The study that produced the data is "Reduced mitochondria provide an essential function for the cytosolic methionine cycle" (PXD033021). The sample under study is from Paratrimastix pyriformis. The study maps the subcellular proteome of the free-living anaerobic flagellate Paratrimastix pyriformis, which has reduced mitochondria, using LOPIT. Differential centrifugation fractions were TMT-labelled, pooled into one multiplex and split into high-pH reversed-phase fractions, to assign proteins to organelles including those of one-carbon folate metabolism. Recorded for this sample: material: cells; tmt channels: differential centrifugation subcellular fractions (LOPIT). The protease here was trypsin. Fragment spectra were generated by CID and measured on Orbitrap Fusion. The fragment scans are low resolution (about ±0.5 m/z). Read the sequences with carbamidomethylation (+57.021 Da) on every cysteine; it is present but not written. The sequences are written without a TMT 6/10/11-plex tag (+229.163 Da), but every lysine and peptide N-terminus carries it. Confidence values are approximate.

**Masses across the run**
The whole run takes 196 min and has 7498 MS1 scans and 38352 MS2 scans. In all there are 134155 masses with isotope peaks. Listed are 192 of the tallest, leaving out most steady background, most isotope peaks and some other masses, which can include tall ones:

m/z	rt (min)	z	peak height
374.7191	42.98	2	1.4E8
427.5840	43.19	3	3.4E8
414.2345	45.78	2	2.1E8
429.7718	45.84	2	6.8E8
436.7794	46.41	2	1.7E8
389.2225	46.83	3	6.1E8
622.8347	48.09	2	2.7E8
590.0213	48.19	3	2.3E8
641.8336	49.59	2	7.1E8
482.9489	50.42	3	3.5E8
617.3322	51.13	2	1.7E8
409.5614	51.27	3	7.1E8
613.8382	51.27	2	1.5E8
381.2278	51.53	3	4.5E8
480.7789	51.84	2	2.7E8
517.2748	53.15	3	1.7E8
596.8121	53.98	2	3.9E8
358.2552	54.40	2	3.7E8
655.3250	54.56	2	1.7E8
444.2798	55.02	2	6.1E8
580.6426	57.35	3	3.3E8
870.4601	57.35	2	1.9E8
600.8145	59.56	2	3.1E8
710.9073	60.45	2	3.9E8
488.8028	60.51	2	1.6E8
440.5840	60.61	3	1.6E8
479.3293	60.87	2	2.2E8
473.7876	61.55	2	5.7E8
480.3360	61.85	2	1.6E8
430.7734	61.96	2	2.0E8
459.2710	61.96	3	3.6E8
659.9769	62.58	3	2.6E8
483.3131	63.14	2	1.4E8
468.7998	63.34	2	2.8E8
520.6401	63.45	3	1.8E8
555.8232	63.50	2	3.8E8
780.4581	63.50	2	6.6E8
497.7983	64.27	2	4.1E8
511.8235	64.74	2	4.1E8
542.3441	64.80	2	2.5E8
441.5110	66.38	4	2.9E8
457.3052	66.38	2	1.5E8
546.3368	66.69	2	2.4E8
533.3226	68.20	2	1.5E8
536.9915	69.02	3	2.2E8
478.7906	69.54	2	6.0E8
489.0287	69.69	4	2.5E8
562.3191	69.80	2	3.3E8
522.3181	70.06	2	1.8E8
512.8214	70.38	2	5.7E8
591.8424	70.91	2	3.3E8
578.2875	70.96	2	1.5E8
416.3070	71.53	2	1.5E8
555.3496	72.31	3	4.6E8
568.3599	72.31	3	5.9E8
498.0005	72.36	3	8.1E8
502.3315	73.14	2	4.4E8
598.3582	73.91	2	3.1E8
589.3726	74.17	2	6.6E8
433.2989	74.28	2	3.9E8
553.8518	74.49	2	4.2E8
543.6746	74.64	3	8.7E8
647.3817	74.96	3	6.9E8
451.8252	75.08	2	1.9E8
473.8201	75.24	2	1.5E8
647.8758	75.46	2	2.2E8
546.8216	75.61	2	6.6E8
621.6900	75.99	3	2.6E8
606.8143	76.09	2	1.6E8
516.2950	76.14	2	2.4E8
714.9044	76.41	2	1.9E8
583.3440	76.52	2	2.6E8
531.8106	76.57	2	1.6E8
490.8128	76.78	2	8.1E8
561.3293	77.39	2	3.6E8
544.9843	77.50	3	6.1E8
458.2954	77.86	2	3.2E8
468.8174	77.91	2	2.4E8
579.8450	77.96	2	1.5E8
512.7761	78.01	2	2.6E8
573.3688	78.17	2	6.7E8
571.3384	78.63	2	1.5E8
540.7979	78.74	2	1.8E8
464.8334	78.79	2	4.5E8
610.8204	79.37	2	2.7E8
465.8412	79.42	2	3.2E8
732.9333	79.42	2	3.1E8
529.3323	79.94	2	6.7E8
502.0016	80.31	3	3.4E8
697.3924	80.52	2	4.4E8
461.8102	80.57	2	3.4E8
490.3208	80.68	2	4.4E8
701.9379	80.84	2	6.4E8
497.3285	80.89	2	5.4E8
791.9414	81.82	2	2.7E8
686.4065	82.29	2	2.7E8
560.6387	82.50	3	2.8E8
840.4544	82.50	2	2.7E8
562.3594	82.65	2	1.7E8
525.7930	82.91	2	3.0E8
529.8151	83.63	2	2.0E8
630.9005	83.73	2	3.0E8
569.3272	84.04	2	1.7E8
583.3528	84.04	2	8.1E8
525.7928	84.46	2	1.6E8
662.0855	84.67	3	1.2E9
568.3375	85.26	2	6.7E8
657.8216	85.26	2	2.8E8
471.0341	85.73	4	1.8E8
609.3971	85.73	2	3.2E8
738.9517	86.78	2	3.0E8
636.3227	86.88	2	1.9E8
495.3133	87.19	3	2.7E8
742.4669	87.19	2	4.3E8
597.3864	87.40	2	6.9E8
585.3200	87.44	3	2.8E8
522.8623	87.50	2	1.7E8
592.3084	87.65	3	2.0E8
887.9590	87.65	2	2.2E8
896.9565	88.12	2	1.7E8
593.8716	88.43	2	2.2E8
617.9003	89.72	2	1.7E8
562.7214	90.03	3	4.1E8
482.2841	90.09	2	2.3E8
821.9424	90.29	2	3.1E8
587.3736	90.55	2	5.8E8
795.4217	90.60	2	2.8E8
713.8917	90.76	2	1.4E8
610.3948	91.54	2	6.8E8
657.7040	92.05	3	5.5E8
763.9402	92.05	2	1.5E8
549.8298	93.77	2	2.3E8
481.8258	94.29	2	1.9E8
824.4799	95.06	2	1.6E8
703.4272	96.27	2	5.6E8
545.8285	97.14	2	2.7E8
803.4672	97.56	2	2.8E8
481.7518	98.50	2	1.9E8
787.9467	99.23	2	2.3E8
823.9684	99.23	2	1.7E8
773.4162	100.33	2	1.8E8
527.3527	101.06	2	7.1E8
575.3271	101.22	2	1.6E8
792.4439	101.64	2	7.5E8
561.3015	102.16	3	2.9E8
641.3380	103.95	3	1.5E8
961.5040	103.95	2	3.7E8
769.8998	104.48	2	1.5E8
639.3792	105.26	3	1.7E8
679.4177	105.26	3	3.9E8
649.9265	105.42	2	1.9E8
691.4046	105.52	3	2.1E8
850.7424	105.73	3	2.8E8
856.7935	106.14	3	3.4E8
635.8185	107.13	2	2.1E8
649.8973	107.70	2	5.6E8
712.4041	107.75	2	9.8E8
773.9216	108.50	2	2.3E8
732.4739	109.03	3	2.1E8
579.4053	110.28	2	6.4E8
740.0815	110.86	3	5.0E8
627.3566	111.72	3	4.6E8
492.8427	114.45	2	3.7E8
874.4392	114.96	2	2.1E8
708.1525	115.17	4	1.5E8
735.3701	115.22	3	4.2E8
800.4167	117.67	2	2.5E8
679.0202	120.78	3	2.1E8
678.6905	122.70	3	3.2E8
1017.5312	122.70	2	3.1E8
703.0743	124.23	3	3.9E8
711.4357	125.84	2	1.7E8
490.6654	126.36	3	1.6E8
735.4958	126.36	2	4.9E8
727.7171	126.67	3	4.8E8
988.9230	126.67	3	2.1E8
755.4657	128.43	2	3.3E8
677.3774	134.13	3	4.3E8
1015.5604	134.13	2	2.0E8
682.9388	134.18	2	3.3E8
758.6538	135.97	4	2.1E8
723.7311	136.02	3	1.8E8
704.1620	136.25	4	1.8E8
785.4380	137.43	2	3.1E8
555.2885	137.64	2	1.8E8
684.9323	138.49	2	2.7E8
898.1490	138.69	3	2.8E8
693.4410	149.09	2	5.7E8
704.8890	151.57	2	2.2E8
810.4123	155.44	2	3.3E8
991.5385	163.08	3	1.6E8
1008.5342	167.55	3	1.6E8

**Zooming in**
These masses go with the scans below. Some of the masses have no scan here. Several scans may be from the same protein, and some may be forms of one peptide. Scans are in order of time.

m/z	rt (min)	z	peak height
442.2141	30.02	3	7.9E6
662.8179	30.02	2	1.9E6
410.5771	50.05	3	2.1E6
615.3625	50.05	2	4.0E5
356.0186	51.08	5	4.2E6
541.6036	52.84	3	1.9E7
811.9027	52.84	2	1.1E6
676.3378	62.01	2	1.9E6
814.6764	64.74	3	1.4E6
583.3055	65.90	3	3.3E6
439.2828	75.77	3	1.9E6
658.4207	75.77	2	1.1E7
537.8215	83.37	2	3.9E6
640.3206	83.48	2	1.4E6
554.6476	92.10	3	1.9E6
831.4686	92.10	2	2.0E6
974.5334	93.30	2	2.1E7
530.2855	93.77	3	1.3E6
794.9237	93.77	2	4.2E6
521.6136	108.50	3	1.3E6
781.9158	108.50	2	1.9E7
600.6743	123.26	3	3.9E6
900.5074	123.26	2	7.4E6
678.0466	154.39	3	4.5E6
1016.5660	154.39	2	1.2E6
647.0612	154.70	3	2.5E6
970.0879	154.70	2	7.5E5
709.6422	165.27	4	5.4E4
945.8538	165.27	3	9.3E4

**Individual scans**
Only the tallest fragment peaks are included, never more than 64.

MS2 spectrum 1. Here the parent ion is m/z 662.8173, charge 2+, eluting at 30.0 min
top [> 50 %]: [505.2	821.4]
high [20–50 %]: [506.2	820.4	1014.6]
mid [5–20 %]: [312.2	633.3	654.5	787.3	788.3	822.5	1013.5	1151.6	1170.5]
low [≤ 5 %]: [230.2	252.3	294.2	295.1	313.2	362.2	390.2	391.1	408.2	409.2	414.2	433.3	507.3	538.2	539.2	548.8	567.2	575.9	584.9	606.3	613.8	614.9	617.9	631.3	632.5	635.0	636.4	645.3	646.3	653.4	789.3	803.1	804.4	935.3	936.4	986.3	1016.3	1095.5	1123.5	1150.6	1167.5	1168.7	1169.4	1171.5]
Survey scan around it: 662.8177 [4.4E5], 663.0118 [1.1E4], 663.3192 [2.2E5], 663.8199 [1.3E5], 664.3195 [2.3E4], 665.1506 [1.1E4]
Suggested sequence: CDPANPEHR (very strong)
From: DNA helicase (PAPYR_5678, A0ABQ8ULA4)
Identified fragments:
b2: 505.2
y7: 820.4
b2 iso1: 506.2
y2: 312.2
prec-NH3++: 654.5
b7: 1013.5
b5: 787.3
b1: 390.2
a4: 645.3
y4: 538.2
b8: 1150.6

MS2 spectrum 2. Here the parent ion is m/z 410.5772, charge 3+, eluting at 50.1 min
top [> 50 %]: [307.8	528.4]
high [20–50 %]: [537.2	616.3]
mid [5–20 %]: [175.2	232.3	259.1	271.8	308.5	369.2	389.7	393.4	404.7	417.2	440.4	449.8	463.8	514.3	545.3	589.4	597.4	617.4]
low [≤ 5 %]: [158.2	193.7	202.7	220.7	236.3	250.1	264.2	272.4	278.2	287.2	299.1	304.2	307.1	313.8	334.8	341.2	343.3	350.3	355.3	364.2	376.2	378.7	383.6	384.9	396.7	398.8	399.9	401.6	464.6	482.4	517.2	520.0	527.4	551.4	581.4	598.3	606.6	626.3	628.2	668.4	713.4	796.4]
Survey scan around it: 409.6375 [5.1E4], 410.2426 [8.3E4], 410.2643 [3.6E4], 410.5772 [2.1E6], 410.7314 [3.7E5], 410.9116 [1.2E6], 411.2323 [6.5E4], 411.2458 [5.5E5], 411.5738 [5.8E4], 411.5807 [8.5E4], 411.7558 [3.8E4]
Suggested sequence: RLDAQLER (very strong)
From: Uncharacterized protein (PAPYR_9296, A0ABQ8U8R2)
Identified fragments:
b3++: 307.8
b7++: 528.4
y5: 616.3
y1: 175.2
b6++: 463.8
prec-H2O+++: 404.7
b3-NH3: 597.4
y3: 417.2
y5 iso1: 617.4
y4: 545.3
y2: 304.2
b4++: 343.3
b1++: 193.7
y1-NH3: 158.2
b4-NH3: 668.4
b2-NH3: 482.4
b3-NH3 iso1: 598.3

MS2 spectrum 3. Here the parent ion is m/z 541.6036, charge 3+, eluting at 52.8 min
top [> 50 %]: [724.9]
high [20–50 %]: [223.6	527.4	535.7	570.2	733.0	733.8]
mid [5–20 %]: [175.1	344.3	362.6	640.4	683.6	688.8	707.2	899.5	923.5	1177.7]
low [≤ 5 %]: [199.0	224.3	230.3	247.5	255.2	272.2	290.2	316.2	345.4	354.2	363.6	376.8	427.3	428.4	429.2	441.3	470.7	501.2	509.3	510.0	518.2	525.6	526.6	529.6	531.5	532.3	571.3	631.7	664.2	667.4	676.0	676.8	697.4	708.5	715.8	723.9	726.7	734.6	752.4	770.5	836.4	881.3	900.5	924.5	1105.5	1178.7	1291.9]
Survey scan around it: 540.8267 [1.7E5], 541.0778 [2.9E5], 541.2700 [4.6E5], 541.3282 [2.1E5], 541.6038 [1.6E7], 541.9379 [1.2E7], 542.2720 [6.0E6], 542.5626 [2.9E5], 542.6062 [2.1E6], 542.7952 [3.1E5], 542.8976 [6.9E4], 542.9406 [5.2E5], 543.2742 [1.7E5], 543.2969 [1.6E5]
Suggested sequence: NPELSEYDRDR (very strong)
From: Chaperonin 60 (PAPYR_10635, B0F464)
Identified fragments:
b10++: 724.9
y8++: 527.4
b3: 570.2
y3++: 223.6
prec-H2O+++: 535.7
y5++: 362.6
y10++: 640.4
b1: 344.3
y1: 175.1
b8: 1177.7
b4: 683.6
b6: 899.5
y7-NH3: 923.5
b3 iso1: 571.3
b8 iso1: 1178.7
y2: 290.2
b9++: 667.4
y7++: 470.7
b5: 770.5
y6-NH3: 836.4
a1: 316.2
y8-H2O++: 518.2
y3-H2O: 428.4
b2: 441.3
b6 iso1: 900.5
y7-NH3 iso1: 924.5

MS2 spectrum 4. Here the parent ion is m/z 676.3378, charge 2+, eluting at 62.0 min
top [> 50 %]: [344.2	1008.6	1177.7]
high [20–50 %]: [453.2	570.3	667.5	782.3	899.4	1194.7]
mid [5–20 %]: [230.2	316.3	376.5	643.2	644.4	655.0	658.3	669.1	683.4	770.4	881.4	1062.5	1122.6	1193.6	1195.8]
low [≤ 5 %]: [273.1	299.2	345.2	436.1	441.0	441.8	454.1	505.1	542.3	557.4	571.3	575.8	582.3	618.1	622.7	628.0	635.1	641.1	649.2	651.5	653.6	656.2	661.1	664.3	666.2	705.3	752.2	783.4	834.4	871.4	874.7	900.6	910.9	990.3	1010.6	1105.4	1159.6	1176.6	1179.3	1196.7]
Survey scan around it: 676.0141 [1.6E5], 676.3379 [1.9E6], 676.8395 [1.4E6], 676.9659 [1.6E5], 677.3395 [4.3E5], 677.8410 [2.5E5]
Compared with scan 3, this peptide measures about 271.13 Da lighter. The peaks in common include that scan's b1, b3, b4, b5, b6 and b8.
Suggested sequence: NPELSEYDR (very strong)
From: Chaperonin 60 (PAPYR_10635, B0F464)
Identified fragments:
y8: 1008.6
b8: 1177.7
b1: 344.2
prec-H2O++: 667.5
b6: 899.4
b3: 570.3
y3: 453.2
y6: 782.3
a1: 316.3
b7: 1062.5
b5: 770.4
b4: 683.4
b6-H2O: 881.4
y2-NH3: 273.1
y3-NH3: 436.1
a3: 542.3
y8-H2O: 990.3
b6 iso1: 900.6
b3 iso1: 571.3
y6 iso1: 783.4
y3 iso1: 454.1
b8-H2O: 1159.6

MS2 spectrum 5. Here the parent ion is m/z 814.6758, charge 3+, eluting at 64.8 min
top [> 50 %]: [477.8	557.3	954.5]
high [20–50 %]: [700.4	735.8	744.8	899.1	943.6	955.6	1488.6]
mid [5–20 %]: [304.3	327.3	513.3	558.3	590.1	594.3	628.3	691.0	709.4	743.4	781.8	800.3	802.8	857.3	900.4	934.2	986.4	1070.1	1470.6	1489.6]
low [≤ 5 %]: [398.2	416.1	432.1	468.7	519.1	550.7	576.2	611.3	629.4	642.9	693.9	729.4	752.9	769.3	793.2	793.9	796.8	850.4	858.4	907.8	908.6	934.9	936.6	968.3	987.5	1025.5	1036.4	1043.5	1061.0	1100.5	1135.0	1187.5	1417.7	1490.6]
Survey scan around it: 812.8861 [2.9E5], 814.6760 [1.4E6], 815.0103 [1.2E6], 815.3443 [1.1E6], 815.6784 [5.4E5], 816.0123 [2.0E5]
Suggested sequence: EGCCYSGGSDDAPGGDAPGVER (very strong)
From: 1-phosphatidylinositol-3-phosphate 5-kinase (PAPYR_8462, A0ABQ8UHQ3)
Identified fragments:
y10++: 477.8
y10: 954.5
y5: 557.3
b12: 1488.6
b12++: 744.8
b17++: 943.6
b5 or b16-H2O++: 899.1
b12-H2O++: 735.8
y15++ or b11-H2O++: 700.4
y10 iso1: 955.6
y6 or y13++: 628.3
b20++: 1070.1
b11++: 709.4
b6: 986.4
b12 iso1: 1489.6
y9: 857.3
y11++: 513.3
y8: 800.3
y2: 304.3
y7: 743.4
b2-H2O: 398.2
b11: 1417.7
y11: 1025.5
b8: 1100.5
y6-NH3: 611.3
b6-H2O: 968.3
b15++: 850.4
b3: 576.2
b7: 1043.5
b9: 1187.5
b16++: 907.8
y9 iso1: 858.4
b2: 416.1
b6 iso1: 987.5

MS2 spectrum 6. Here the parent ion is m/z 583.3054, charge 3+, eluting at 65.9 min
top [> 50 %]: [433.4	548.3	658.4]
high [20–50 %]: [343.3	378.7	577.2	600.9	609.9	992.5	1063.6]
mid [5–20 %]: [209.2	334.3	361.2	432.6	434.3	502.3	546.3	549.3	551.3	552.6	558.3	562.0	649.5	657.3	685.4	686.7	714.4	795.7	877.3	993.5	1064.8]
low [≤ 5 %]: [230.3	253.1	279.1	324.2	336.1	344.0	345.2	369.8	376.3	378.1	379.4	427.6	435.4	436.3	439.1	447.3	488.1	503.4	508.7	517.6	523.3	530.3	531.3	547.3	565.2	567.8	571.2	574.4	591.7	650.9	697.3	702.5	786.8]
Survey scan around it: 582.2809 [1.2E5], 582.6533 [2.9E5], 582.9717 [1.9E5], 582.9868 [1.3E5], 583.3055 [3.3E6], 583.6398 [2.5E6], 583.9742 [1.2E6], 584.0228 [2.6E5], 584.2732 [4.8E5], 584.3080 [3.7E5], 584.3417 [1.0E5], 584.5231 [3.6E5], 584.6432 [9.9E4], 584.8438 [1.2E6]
Suggested sequence: DVNVGYDAHN[Deamidated]GK (very strong)
From: Chaperonin 60 (PAPYR_10635, B0F464)
Identified fragments:
b10++: 658.4
y3: 548.3
y2: 433.4
prec-H2O+++: 577.2
b7: 992.5
b8: 1063.6
y5++: 378.7
b9++: 600.9
y4++: 343.3
b5: 714.4
y4: 685.4
b4: 657.3
b10-H2O++: 649.5
b8 iso1: 1064.8
b3: 558.3
y3 iso1: 549.3
y8++: 546.3
b7 iso1: 993.5
y2 iso1: 434.3
y6++: 436.3
y11++: 702.5
y1: 376.3
b1: 345.2
b8-H2O++: 523.3

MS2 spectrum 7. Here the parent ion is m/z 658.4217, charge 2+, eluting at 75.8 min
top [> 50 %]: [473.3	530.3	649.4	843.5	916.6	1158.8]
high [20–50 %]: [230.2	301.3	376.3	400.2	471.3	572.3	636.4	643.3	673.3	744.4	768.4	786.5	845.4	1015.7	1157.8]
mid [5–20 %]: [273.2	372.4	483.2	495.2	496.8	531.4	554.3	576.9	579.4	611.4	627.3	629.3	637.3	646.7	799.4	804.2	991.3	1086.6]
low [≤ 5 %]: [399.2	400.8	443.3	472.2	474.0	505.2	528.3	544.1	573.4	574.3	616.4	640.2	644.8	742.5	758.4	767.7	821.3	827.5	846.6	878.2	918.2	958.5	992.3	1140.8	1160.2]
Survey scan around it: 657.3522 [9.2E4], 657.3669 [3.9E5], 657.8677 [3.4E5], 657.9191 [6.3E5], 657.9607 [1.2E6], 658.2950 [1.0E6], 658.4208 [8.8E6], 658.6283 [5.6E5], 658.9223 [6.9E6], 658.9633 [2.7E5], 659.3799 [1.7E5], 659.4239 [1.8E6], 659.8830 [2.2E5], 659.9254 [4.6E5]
Suggested sequence: AVATTLGPK (very strong)
From: Chaperonin 60 (PAPYR_10635, B0F464)
Identified fragments:
y3: 530.3
y2: 473.3
y7: 916.6
prec-H2O++: 649.4
b7: 843.5
b2: 400.2
b6: 786.5
b3: 471.3
b1: 301.3
y6: 845.4
y8: 1015.7
y4: 643.3
y5: 744.4
b5: 673.3
b4: 572.3
b6-H2O: 768.4
y1: 376.3
a2: 372.4
a1: 273.2
b4-H2O: 554.3
y3 iso1: 531.4
y6 iso1: 846.6
a6: 758.4
y6-H2O: 827.5
a3: 443.3
b3 iso1: 472.2
b4 iso1: 573.4

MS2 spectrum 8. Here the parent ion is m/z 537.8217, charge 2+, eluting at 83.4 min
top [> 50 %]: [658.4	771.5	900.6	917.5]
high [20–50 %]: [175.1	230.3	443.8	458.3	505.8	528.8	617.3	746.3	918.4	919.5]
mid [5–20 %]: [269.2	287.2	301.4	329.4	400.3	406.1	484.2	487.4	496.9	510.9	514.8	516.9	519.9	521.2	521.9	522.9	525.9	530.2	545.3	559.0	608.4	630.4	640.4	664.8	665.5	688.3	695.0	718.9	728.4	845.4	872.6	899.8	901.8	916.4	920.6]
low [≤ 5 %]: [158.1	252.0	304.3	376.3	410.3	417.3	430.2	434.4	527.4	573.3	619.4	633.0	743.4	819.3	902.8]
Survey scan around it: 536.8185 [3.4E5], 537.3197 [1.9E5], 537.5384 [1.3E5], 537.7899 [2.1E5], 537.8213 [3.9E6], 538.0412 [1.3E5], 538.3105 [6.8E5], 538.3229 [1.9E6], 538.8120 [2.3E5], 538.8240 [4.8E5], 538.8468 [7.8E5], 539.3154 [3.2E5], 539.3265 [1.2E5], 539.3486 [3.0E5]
Suggested sequence: VEVTLER (moderate)
From: 1-phosphatidylinositol-3-phosphate 5-kinase (PAPYR_8462, A0ABQ8UHQ3), if the peptide is right
Identified fragments:
b6: 900.6
b5: 771.5
b4: 658.4
prec-H2O++: 528.8
y5: 617.3
b2: 458.3
y6: 746.3
y1: 175.1
b1: 329.4
b4-H2O: 640.4
y2-NH3: 287.2
a6: 872.6
a4: 630.4
y3-NH3: 400.3
y6-H2O: 728.4
a2: 430.2
y3: 417.3
a5: 743.4
y2: 304.3
y1-NH3: 158.1

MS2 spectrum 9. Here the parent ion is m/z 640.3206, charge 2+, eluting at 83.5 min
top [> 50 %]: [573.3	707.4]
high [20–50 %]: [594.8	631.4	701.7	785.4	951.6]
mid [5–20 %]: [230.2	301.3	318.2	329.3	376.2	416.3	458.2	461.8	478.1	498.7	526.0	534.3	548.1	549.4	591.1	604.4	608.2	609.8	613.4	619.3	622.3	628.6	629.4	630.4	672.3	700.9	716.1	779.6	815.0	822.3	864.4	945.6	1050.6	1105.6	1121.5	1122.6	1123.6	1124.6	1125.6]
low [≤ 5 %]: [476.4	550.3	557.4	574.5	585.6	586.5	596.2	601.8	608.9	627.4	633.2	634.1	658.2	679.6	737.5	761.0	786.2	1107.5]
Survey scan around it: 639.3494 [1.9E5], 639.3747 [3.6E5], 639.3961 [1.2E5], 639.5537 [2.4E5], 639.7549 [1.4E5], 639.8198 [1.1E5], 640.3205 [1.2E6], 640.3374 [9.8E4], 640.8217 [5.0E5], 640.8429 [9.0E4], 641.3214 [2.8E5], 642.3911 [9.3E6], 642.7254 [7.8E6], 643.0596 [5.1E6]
Suggested sequence: VEDVLCCR (very strong)
From: DNA helicase (PAPYR_5678, A0ABQ8ULA4)
Identified fragments:
y5: 707.4
b3: 573.3
prec-H2O++: 631.4
b5: 785.4
y7: 951.6
b4: 672.3
b6: 945.6
y4: 608.2
b2: 458.2
y6: 822.3
y3-NH3: 478.1
b1: 329.3
a1: 301.3
b7: 1105.6
y2-NH3: 318.2
y7++: 476.4

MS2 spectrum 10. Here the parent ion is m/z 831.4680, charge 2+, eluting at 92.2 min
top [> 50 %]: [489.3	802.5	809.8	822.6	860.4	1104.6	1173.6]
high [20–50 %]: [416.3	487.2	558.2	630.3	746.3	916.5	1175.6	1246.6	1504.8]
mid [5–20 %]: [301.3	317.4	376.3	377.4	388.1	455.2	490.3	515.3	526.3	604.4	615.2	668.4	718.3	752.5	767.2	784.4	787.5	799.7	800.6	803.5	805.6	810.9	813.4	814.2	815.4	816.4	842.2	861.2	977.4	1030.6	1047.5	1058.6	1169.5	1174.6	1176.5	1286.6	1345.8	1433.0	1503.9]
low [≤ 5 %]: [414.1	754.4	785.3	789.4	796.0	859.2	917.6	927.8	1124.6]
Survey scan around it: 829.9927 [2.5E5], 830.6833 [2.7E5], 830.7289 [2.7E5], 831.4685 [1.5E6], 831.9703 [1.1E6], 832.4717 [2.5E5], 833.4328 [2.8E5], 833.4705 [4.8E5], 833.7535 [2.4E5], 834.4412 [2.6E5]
Suggested sequence: SVAAGMNPTDLK (very strong)
From: Chaperonin 60 (PAPYR_10635, B0F464)
Identified fragments:
y2: 489.3
b10: 1173.6
y5: 802.5
b7: 860.4
prec-H2O++: 822.6
y8: 1104.6
b6: 746.3
b3: 487.2
y9: 1175.6
y10: 1246.6
b4: 558.2
b2: 416.3
y6: 916.5
b5: 615.2
y1: 376.3
y5 iso1: 803.5
a6: 718.3
b11: 1286.6
y5-H2O: 784.4
y3: 604.4
b9: 1058.6
b10 iso1: 1174.6
y7: 1047.5
b7 iso1: 861.2
y11: 1345.8
y9 iso1: 1176.5
y2 iso1: 490.3
y1 iso1: 377.4
y7-H2O++: 515.3
y6 iso1: 917.6

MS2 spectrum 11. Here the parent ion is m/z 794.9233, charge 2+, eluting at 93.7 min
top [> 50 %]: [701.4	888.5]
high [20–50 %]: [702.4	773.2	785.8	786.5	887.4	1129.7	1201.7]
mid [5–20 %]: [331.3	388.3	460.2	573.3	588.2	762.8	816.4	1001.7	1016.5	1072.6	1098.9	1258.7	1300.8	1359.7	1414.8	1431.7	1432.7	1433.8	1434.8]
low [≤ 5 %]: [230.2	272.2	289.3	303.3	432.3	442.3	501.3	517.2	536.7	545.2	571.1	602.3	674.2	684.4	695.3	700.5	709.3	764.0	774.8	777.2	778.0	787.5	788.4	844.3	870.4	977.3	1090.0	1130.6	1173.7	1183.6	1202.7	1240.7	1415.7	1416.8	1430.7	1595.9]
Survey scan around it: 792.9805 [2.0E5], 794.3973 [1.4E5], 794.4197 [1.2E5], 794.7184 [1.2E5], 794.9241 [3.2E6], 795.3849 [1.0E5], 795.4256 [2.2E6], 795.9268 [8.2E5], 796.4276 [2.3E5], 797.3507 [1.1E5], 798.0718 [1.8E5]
Suggested sequence: TELEADIAEVNR (very strong)
From: Calcyclin-binding protein (PAPYR_557, A0ABQ8UVI5)
Identified fragments:
b6: 888.5
y6: 701.4
prec-H2O++: 785.8
b9: 1201.7
b5: 773.2
y10: 1129.7
y8: 887.4
b2: 460.2
y3: 388.3
y9: 1016.5
b7: 1001.7
b8: 1072.6
b3: 573.3
y11: 1258.7
y7: 816.4
y5: 588.2
b11: 1414.8
b10: 1300.8
b1: 331.3
a2: 432.3
y4: 517.2
y2-NH3: 272.2
y5-NH3: 571.1
b9 iso1: 1202.7
b9-H2O: 1183.6
b11 iso1: 1415.7
a3: 545.2
b2-H2O: 442.3
y11-H2O: 1240.7
y10 iso1: 1130.6
y2: 289.3
a1: 303.3
a9: 1173.7

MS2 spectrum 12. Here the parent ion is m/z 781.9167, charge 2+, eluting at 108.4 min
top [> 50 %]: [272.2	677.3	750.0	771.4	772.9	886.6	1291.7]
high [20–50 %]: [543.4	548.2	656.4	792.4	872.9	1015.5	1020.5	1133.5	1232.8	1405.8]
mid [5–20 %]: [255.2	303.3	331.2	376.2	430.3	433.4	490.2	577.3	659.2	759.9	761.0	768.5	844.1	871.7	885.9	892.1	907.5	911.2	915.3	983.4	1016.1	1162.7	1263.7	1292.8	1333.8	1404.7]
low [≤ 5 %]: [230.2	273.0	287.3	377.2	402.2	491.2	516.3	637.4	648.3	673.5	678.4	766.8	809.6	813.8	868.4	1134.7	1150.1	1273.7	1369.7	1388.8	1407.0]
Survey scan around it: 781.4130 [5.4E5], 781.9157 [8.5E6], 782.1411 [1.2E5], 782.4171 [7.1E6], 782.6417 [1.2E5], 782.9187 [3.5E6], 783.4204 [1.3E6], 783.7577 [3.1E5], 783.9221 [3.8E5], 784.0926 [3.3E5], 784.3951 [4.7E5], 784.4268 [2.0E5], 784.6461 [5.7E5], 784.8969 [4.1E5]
Suggested sequence: TVLIDDEFEPR (very strong)
From: Chaperonin 60 (PAPYR_10635, B0F464)
Identified fragments:
b9: 1291.7
b6: 886.6
y5: 677.3
b5: 771.4
prec-H2O++: 772.9
y2: 272.2
y6: 792.4
y4: 548.2
b7: 1015.5
b3: 543.4
y9: 1133.5
y10: 1232.8
y8: 1020.5
b4: 656.4
b2: 430.3
y7: 907.5
b8: 1162.7
b9 iso1: 1292.8
b1: 331.2
y5-H2O: 659.2
a9: 1263.7
y2-NH3: 255.2
a1: 303.3
y5 iso1: 678.4
b9-H2O: 1273.7
a2: 402.2
b10: 1388.8

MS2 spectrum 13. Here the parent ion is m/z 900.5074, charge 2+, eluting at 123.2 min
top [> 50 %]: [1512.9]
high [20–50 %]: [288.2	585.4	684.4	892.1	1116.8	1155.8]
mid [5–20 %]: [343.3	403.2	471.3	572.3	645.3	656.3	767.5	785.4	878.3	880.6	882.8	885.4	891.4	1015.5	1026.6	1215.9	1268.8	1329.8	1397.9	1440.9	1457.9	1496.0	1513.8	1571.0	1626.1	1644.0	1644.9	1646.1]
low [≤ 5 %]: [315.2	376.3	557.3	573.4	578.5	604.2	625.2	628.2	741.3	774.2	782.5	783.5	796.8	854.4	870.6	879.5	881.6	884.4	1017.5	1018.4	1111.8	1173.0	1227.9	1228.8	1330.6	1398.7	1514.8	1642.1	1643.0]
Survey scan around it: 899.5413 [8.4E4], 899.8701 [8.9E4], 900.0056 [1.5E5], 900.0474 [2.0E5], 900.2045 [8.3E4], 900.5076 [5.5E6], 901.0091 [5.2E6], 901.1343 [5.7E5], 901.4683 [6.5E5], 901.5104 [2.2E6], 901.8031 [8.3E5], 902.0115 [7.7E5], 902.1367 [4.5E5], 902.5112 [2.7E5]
Suggested sequence: LQNVTIQEIEDIR (very strong)
From: 1-phosphatidylinositol-3-phosphate 5-kinase (PAPYR_8462, A0ABQ8UHQ3)
Identified fragments:
b11: 1512.9
y2: 288.2
y9: 1116.8
b8: 1155.8
b4: 684.4
b3: 585.4
b5: 785.4
y12: 1457.9
y11: 1329.8
b11 iso1: 1513.8
y5: 645.3
b7: 1026.6
prec-H2O++: 891.4
b6-H2O: 880.6
b10: 1397.9
b1: 343.3
y10: 1215.9
y8: 1015.5
b2: 471.3
b9: 1268.8
b11-NH3: 1496.0
b5-H2O: 767.5
y12-NH3: 1440.9
b12: 1626.1
y7-NH3: 885.4
y3: 403.2
y5-NH3: 628.2
a1: 315.2
a6: 870.6
b10 iso1: 1398.7
y7-H2O: 884.4
y11 iso1: 1330.6

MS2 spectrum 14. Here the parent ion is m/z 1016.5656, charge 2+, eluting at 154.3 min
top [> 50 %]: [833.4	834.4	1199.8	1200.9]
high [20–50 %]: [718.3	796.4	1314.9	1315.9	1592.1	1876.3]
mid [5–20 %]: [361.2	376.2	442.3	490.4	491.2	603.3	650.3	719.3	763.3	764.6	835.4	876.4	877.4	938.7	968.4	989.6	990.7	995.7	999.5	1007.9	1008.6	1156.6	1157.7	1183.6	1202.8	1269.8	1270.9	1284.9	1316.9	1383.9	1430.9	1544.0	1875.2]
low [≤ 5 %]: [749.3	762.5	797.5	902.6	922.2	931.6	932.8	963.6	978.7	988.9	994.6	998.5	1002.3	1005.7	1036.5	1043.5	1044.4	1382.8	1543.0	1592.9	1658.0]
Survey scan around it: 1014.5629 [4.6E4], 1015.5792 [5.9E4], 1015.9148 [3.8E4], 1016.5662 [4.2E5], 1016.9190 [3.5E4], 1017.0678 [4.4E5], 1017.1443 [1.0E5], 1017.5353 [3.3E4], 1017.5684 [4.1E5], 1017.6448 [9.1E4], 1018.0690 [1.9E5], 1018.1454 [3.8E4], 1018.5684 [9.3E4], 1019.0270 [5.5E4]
Suggested sequence: MELDDPLILLCNK (very strong)
From: Chaperonin 60 (PAPYR_10635, B0F464)
Identified fragments:
b5: 833.4
y8: 1199.8
b5 iso1: 834.4
b4: 718.3
y9: 1314.9
y5: 876.4
y3: 650.3
y2 or b2: 490.4
b4 iso1: 719.3
b8: 1156.6
b3: 603.3
b9: 1269.8
b8 iso1: 1157.7
y4: 763.3
b9 iso1: 1270.9
y6: 989.6
y1: 376.2
b1: 361.2
b7: 1043.5
b10: 1382.8
a6: 902.6

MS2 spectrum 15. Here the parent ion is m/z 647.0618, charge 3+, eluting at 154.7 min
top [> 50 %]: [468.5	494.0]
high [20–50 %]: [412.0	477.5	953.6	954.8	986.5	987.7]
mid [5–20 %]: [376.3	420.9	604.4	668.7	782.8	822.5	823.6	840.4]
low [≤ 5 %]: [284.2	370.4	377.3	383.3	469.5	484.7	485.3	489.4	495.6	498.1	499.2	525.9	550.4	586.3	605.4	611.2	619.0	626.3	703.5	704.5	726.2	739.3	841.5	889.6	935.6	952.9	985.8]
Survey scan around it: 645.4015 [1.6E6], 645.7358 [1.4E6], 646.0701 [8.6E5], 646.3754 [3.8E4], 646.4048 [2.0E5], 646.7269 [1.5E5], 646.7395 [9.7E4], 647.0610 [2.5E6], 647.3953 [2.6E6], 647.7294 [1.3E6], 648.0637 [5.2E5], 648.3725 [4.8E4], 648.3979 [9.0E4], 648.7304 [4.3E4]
Suggested sequence: VAPELTIPWVDLK (very strong)
From: Calcyclin-binding protein (PAPYR_557, A0ABQ8UVI5)
Identified fragments:
y6++: 494.0
b7-H2O++: 468.5
y6: 986.5
b7: 953.6
b7++: 477.5
b6-H2O++: 412.0
b7 iso1: 954.8
b12++: 782.8
y3: 604.4
y1: 376.3
b6-H2O: 822.5
b10++: 668.7
b6++: 420.9
b6: 840.4
b6-H2O iso1: 823.6
y2: 489.4
y4: 703.5
b6 iso1: 841.5
y3 iso1: 605.4
b4: 626.3
y7++: 550.4
b9++: 619.0
y1 iso1: 377.3
y4 iso1: 704.5

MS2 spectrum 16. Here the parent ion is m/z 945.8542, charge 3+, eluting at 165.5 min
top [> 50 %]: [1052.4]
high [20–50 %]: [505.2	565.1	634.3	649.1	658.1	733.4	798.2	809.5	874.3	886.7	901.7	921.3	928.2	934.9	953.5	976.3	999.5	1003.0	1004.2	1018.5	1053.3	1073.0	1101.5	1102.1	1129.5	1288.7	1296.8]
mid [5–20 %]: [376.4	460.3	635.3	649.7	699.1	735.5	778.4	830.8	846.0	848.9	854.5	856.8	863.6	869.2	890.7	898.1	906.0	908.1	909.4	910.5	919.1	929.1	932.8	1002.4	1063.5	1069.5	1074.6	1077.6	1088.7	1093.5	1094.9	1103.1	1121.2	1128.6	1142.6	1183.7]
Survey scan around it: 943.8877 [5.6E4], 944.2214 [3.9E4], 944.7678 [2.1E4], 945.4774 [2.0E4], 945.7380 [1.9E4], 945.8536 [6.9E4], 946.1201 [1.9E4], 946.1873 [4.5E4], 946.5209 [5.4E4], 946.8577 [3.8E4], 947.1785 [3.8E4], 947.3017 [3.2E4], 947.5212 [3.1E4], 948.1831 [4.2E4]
Suggested sequence: TALVDAASVASVMATSEAVVVEEK (strong)
From: Chaperonin 60 (PAPYR_10635, B0F464)
Identified fragments:
b20++: 1052.4
y4: 733.4
y3: 634.3
b19++: 1003.0
b12-H2O++: 649.1
b15++: 809.5
y2: 505.2
b21++: 1101.5
y18++: 1018.5
b12++: 658.1
y3 iso1: 635.3
y14++: 854.5
y1: 376.4
b10: 1128.6

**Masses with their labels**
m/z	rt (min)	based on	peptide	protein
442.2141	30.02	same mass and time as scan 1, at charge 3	CDPANPEHR	DNA helicase (A0ABQ8ULA4)
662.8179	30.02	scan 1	CDPANPEHR	DNA helicase (A0ABQ8ULA4)
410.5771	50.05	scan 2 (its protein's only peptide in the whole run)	RLDAQLER	Uncharacterized protein (A0ABQ8U8R2) (rests on one peptide)
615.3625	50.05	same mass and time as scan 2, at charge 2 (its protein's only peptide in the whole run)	RLDAQLER	Uncharacterized protein (A0ABQ8U8R2) (rests on one peptide)
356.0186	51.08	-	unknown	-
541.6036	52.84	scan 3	NPELSEYDRDR	Chaperonin 60 (B0F464)
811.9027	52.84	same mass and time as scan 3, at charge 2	NPELSEYDRDR	Chaperonin 60 (B0F464)
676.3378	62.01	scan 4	NPELSEYDR	Chaperonin 60 (B0F464)
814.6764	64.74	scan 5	EGCCYSGGSDDAPGGDAPGVER	1-phosphatidylinositol-3-phosphate 5-kinase (A0ABQ8UHQ3)
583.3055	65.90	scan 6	DVNVGYDAHN[Deamidated]GK	Chaperonin 60 (B0F464)
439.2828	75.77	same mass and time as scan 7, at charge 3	AVATTLGPK	Chaperonin 60 (B0F464)
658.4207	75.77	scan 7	AVATTLGPK	Chaperonin 60 (B0F464)
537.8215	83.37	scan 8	VEVTLER (uncertain)	1-phosphatidylinositol-3-phosphate 5-kinase (A0ABQ8UHQ3), if the peptide is right
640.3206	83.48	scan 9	VEDVLCCR	DNA helicase (A0ABQ8ULA4)
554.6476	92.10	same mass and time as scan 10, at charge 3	SVAAGMNPTDLK	Chaperonin 60 (B0F464)
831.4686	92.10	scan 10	SVAAGMNPTDLK	Chaperonin 60 (B0F464)
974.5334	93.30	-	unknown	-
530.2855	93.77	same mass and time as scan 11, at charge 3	TELEADIAEVNR	Calcyclin-binding protein (A0ABQ8UVI5)
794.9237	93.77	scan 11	TELEADIAEVNR	Calcyclin-binding protein (A0ABQ8UVI5)
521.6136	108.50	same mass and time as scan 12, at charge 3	TVLIDDEFEPR	Chaperonin 60 (B0F464)
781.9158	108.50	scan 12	TVLIDDEFEPR	Chaperonin 60 (B0F464)
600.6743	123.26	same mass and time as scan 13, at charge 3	LQNVTIQEIEDIR	1-phosphatidylinositol-3-phosphate 5-kinase (A0ABQ8UHQ3)
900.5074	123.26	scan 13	LQNVTIQEIEDIR	1-phosphatidylinositol-3-phosphate 5-kinase (A0ABQ8UHQ3)
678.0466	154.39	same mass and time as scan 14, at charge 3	MELDDPLILLCNK	Chaperonin 60 (B0F464)
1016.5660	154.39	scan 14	MELDDPLILLCNK	Chaperonin 60 (B0F464)
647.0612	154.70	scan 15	VAPELTIPWVDLK	Calcyclin-binding protein (A0ABQ8UVI5)
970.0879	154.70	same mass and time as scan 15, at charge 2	VAPELTIPWVDLK	Calcyclin-binding protein (A0ABQ8UVI5)
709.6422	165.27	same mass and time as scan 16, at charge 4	TALVDAASVASVMATSEAVVVEEK	Chaperonin 60 (B0F464)
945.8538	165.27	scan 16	TALVDAASVASVMATSEAVVVEEK	Chaperonin 60 (B0F464)

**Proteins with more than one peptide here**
- Scans 1 and 9: 2 peptides of DNA helicase (PAPYR_5678, A0ABQ8ULA4). These scans cover residues 1292-1300 and 1303-1310 of its 1495 residues.
- Scans 3, 4, 6, 7, 10, 12, 14 and 16: 8 peptides of Chaperonin 60 (PAPYR_10635, B0F464). These scans cover residues 42-50, 53-63, 121-132, 228-240, 371-381, 493-504 and 522-545 of its 561 residues.
- Scans 5 and 13: 2 peptides of 1-phosphatidylinositol-3-phosphate 5-kinase (PAPYR_8462, A0ABQ8UHQ3). These scans cover residues 2353-2374 and 2450-2462 of its 2588 residues. Scan 8 may belong here too.
- Scans 11 and 15: 2 peptides of Calcyclin-binding protein (PAPYR_557, A0ABQ8UVI5). These scans cover residues 43-54 and 96-108 of its 434 residues.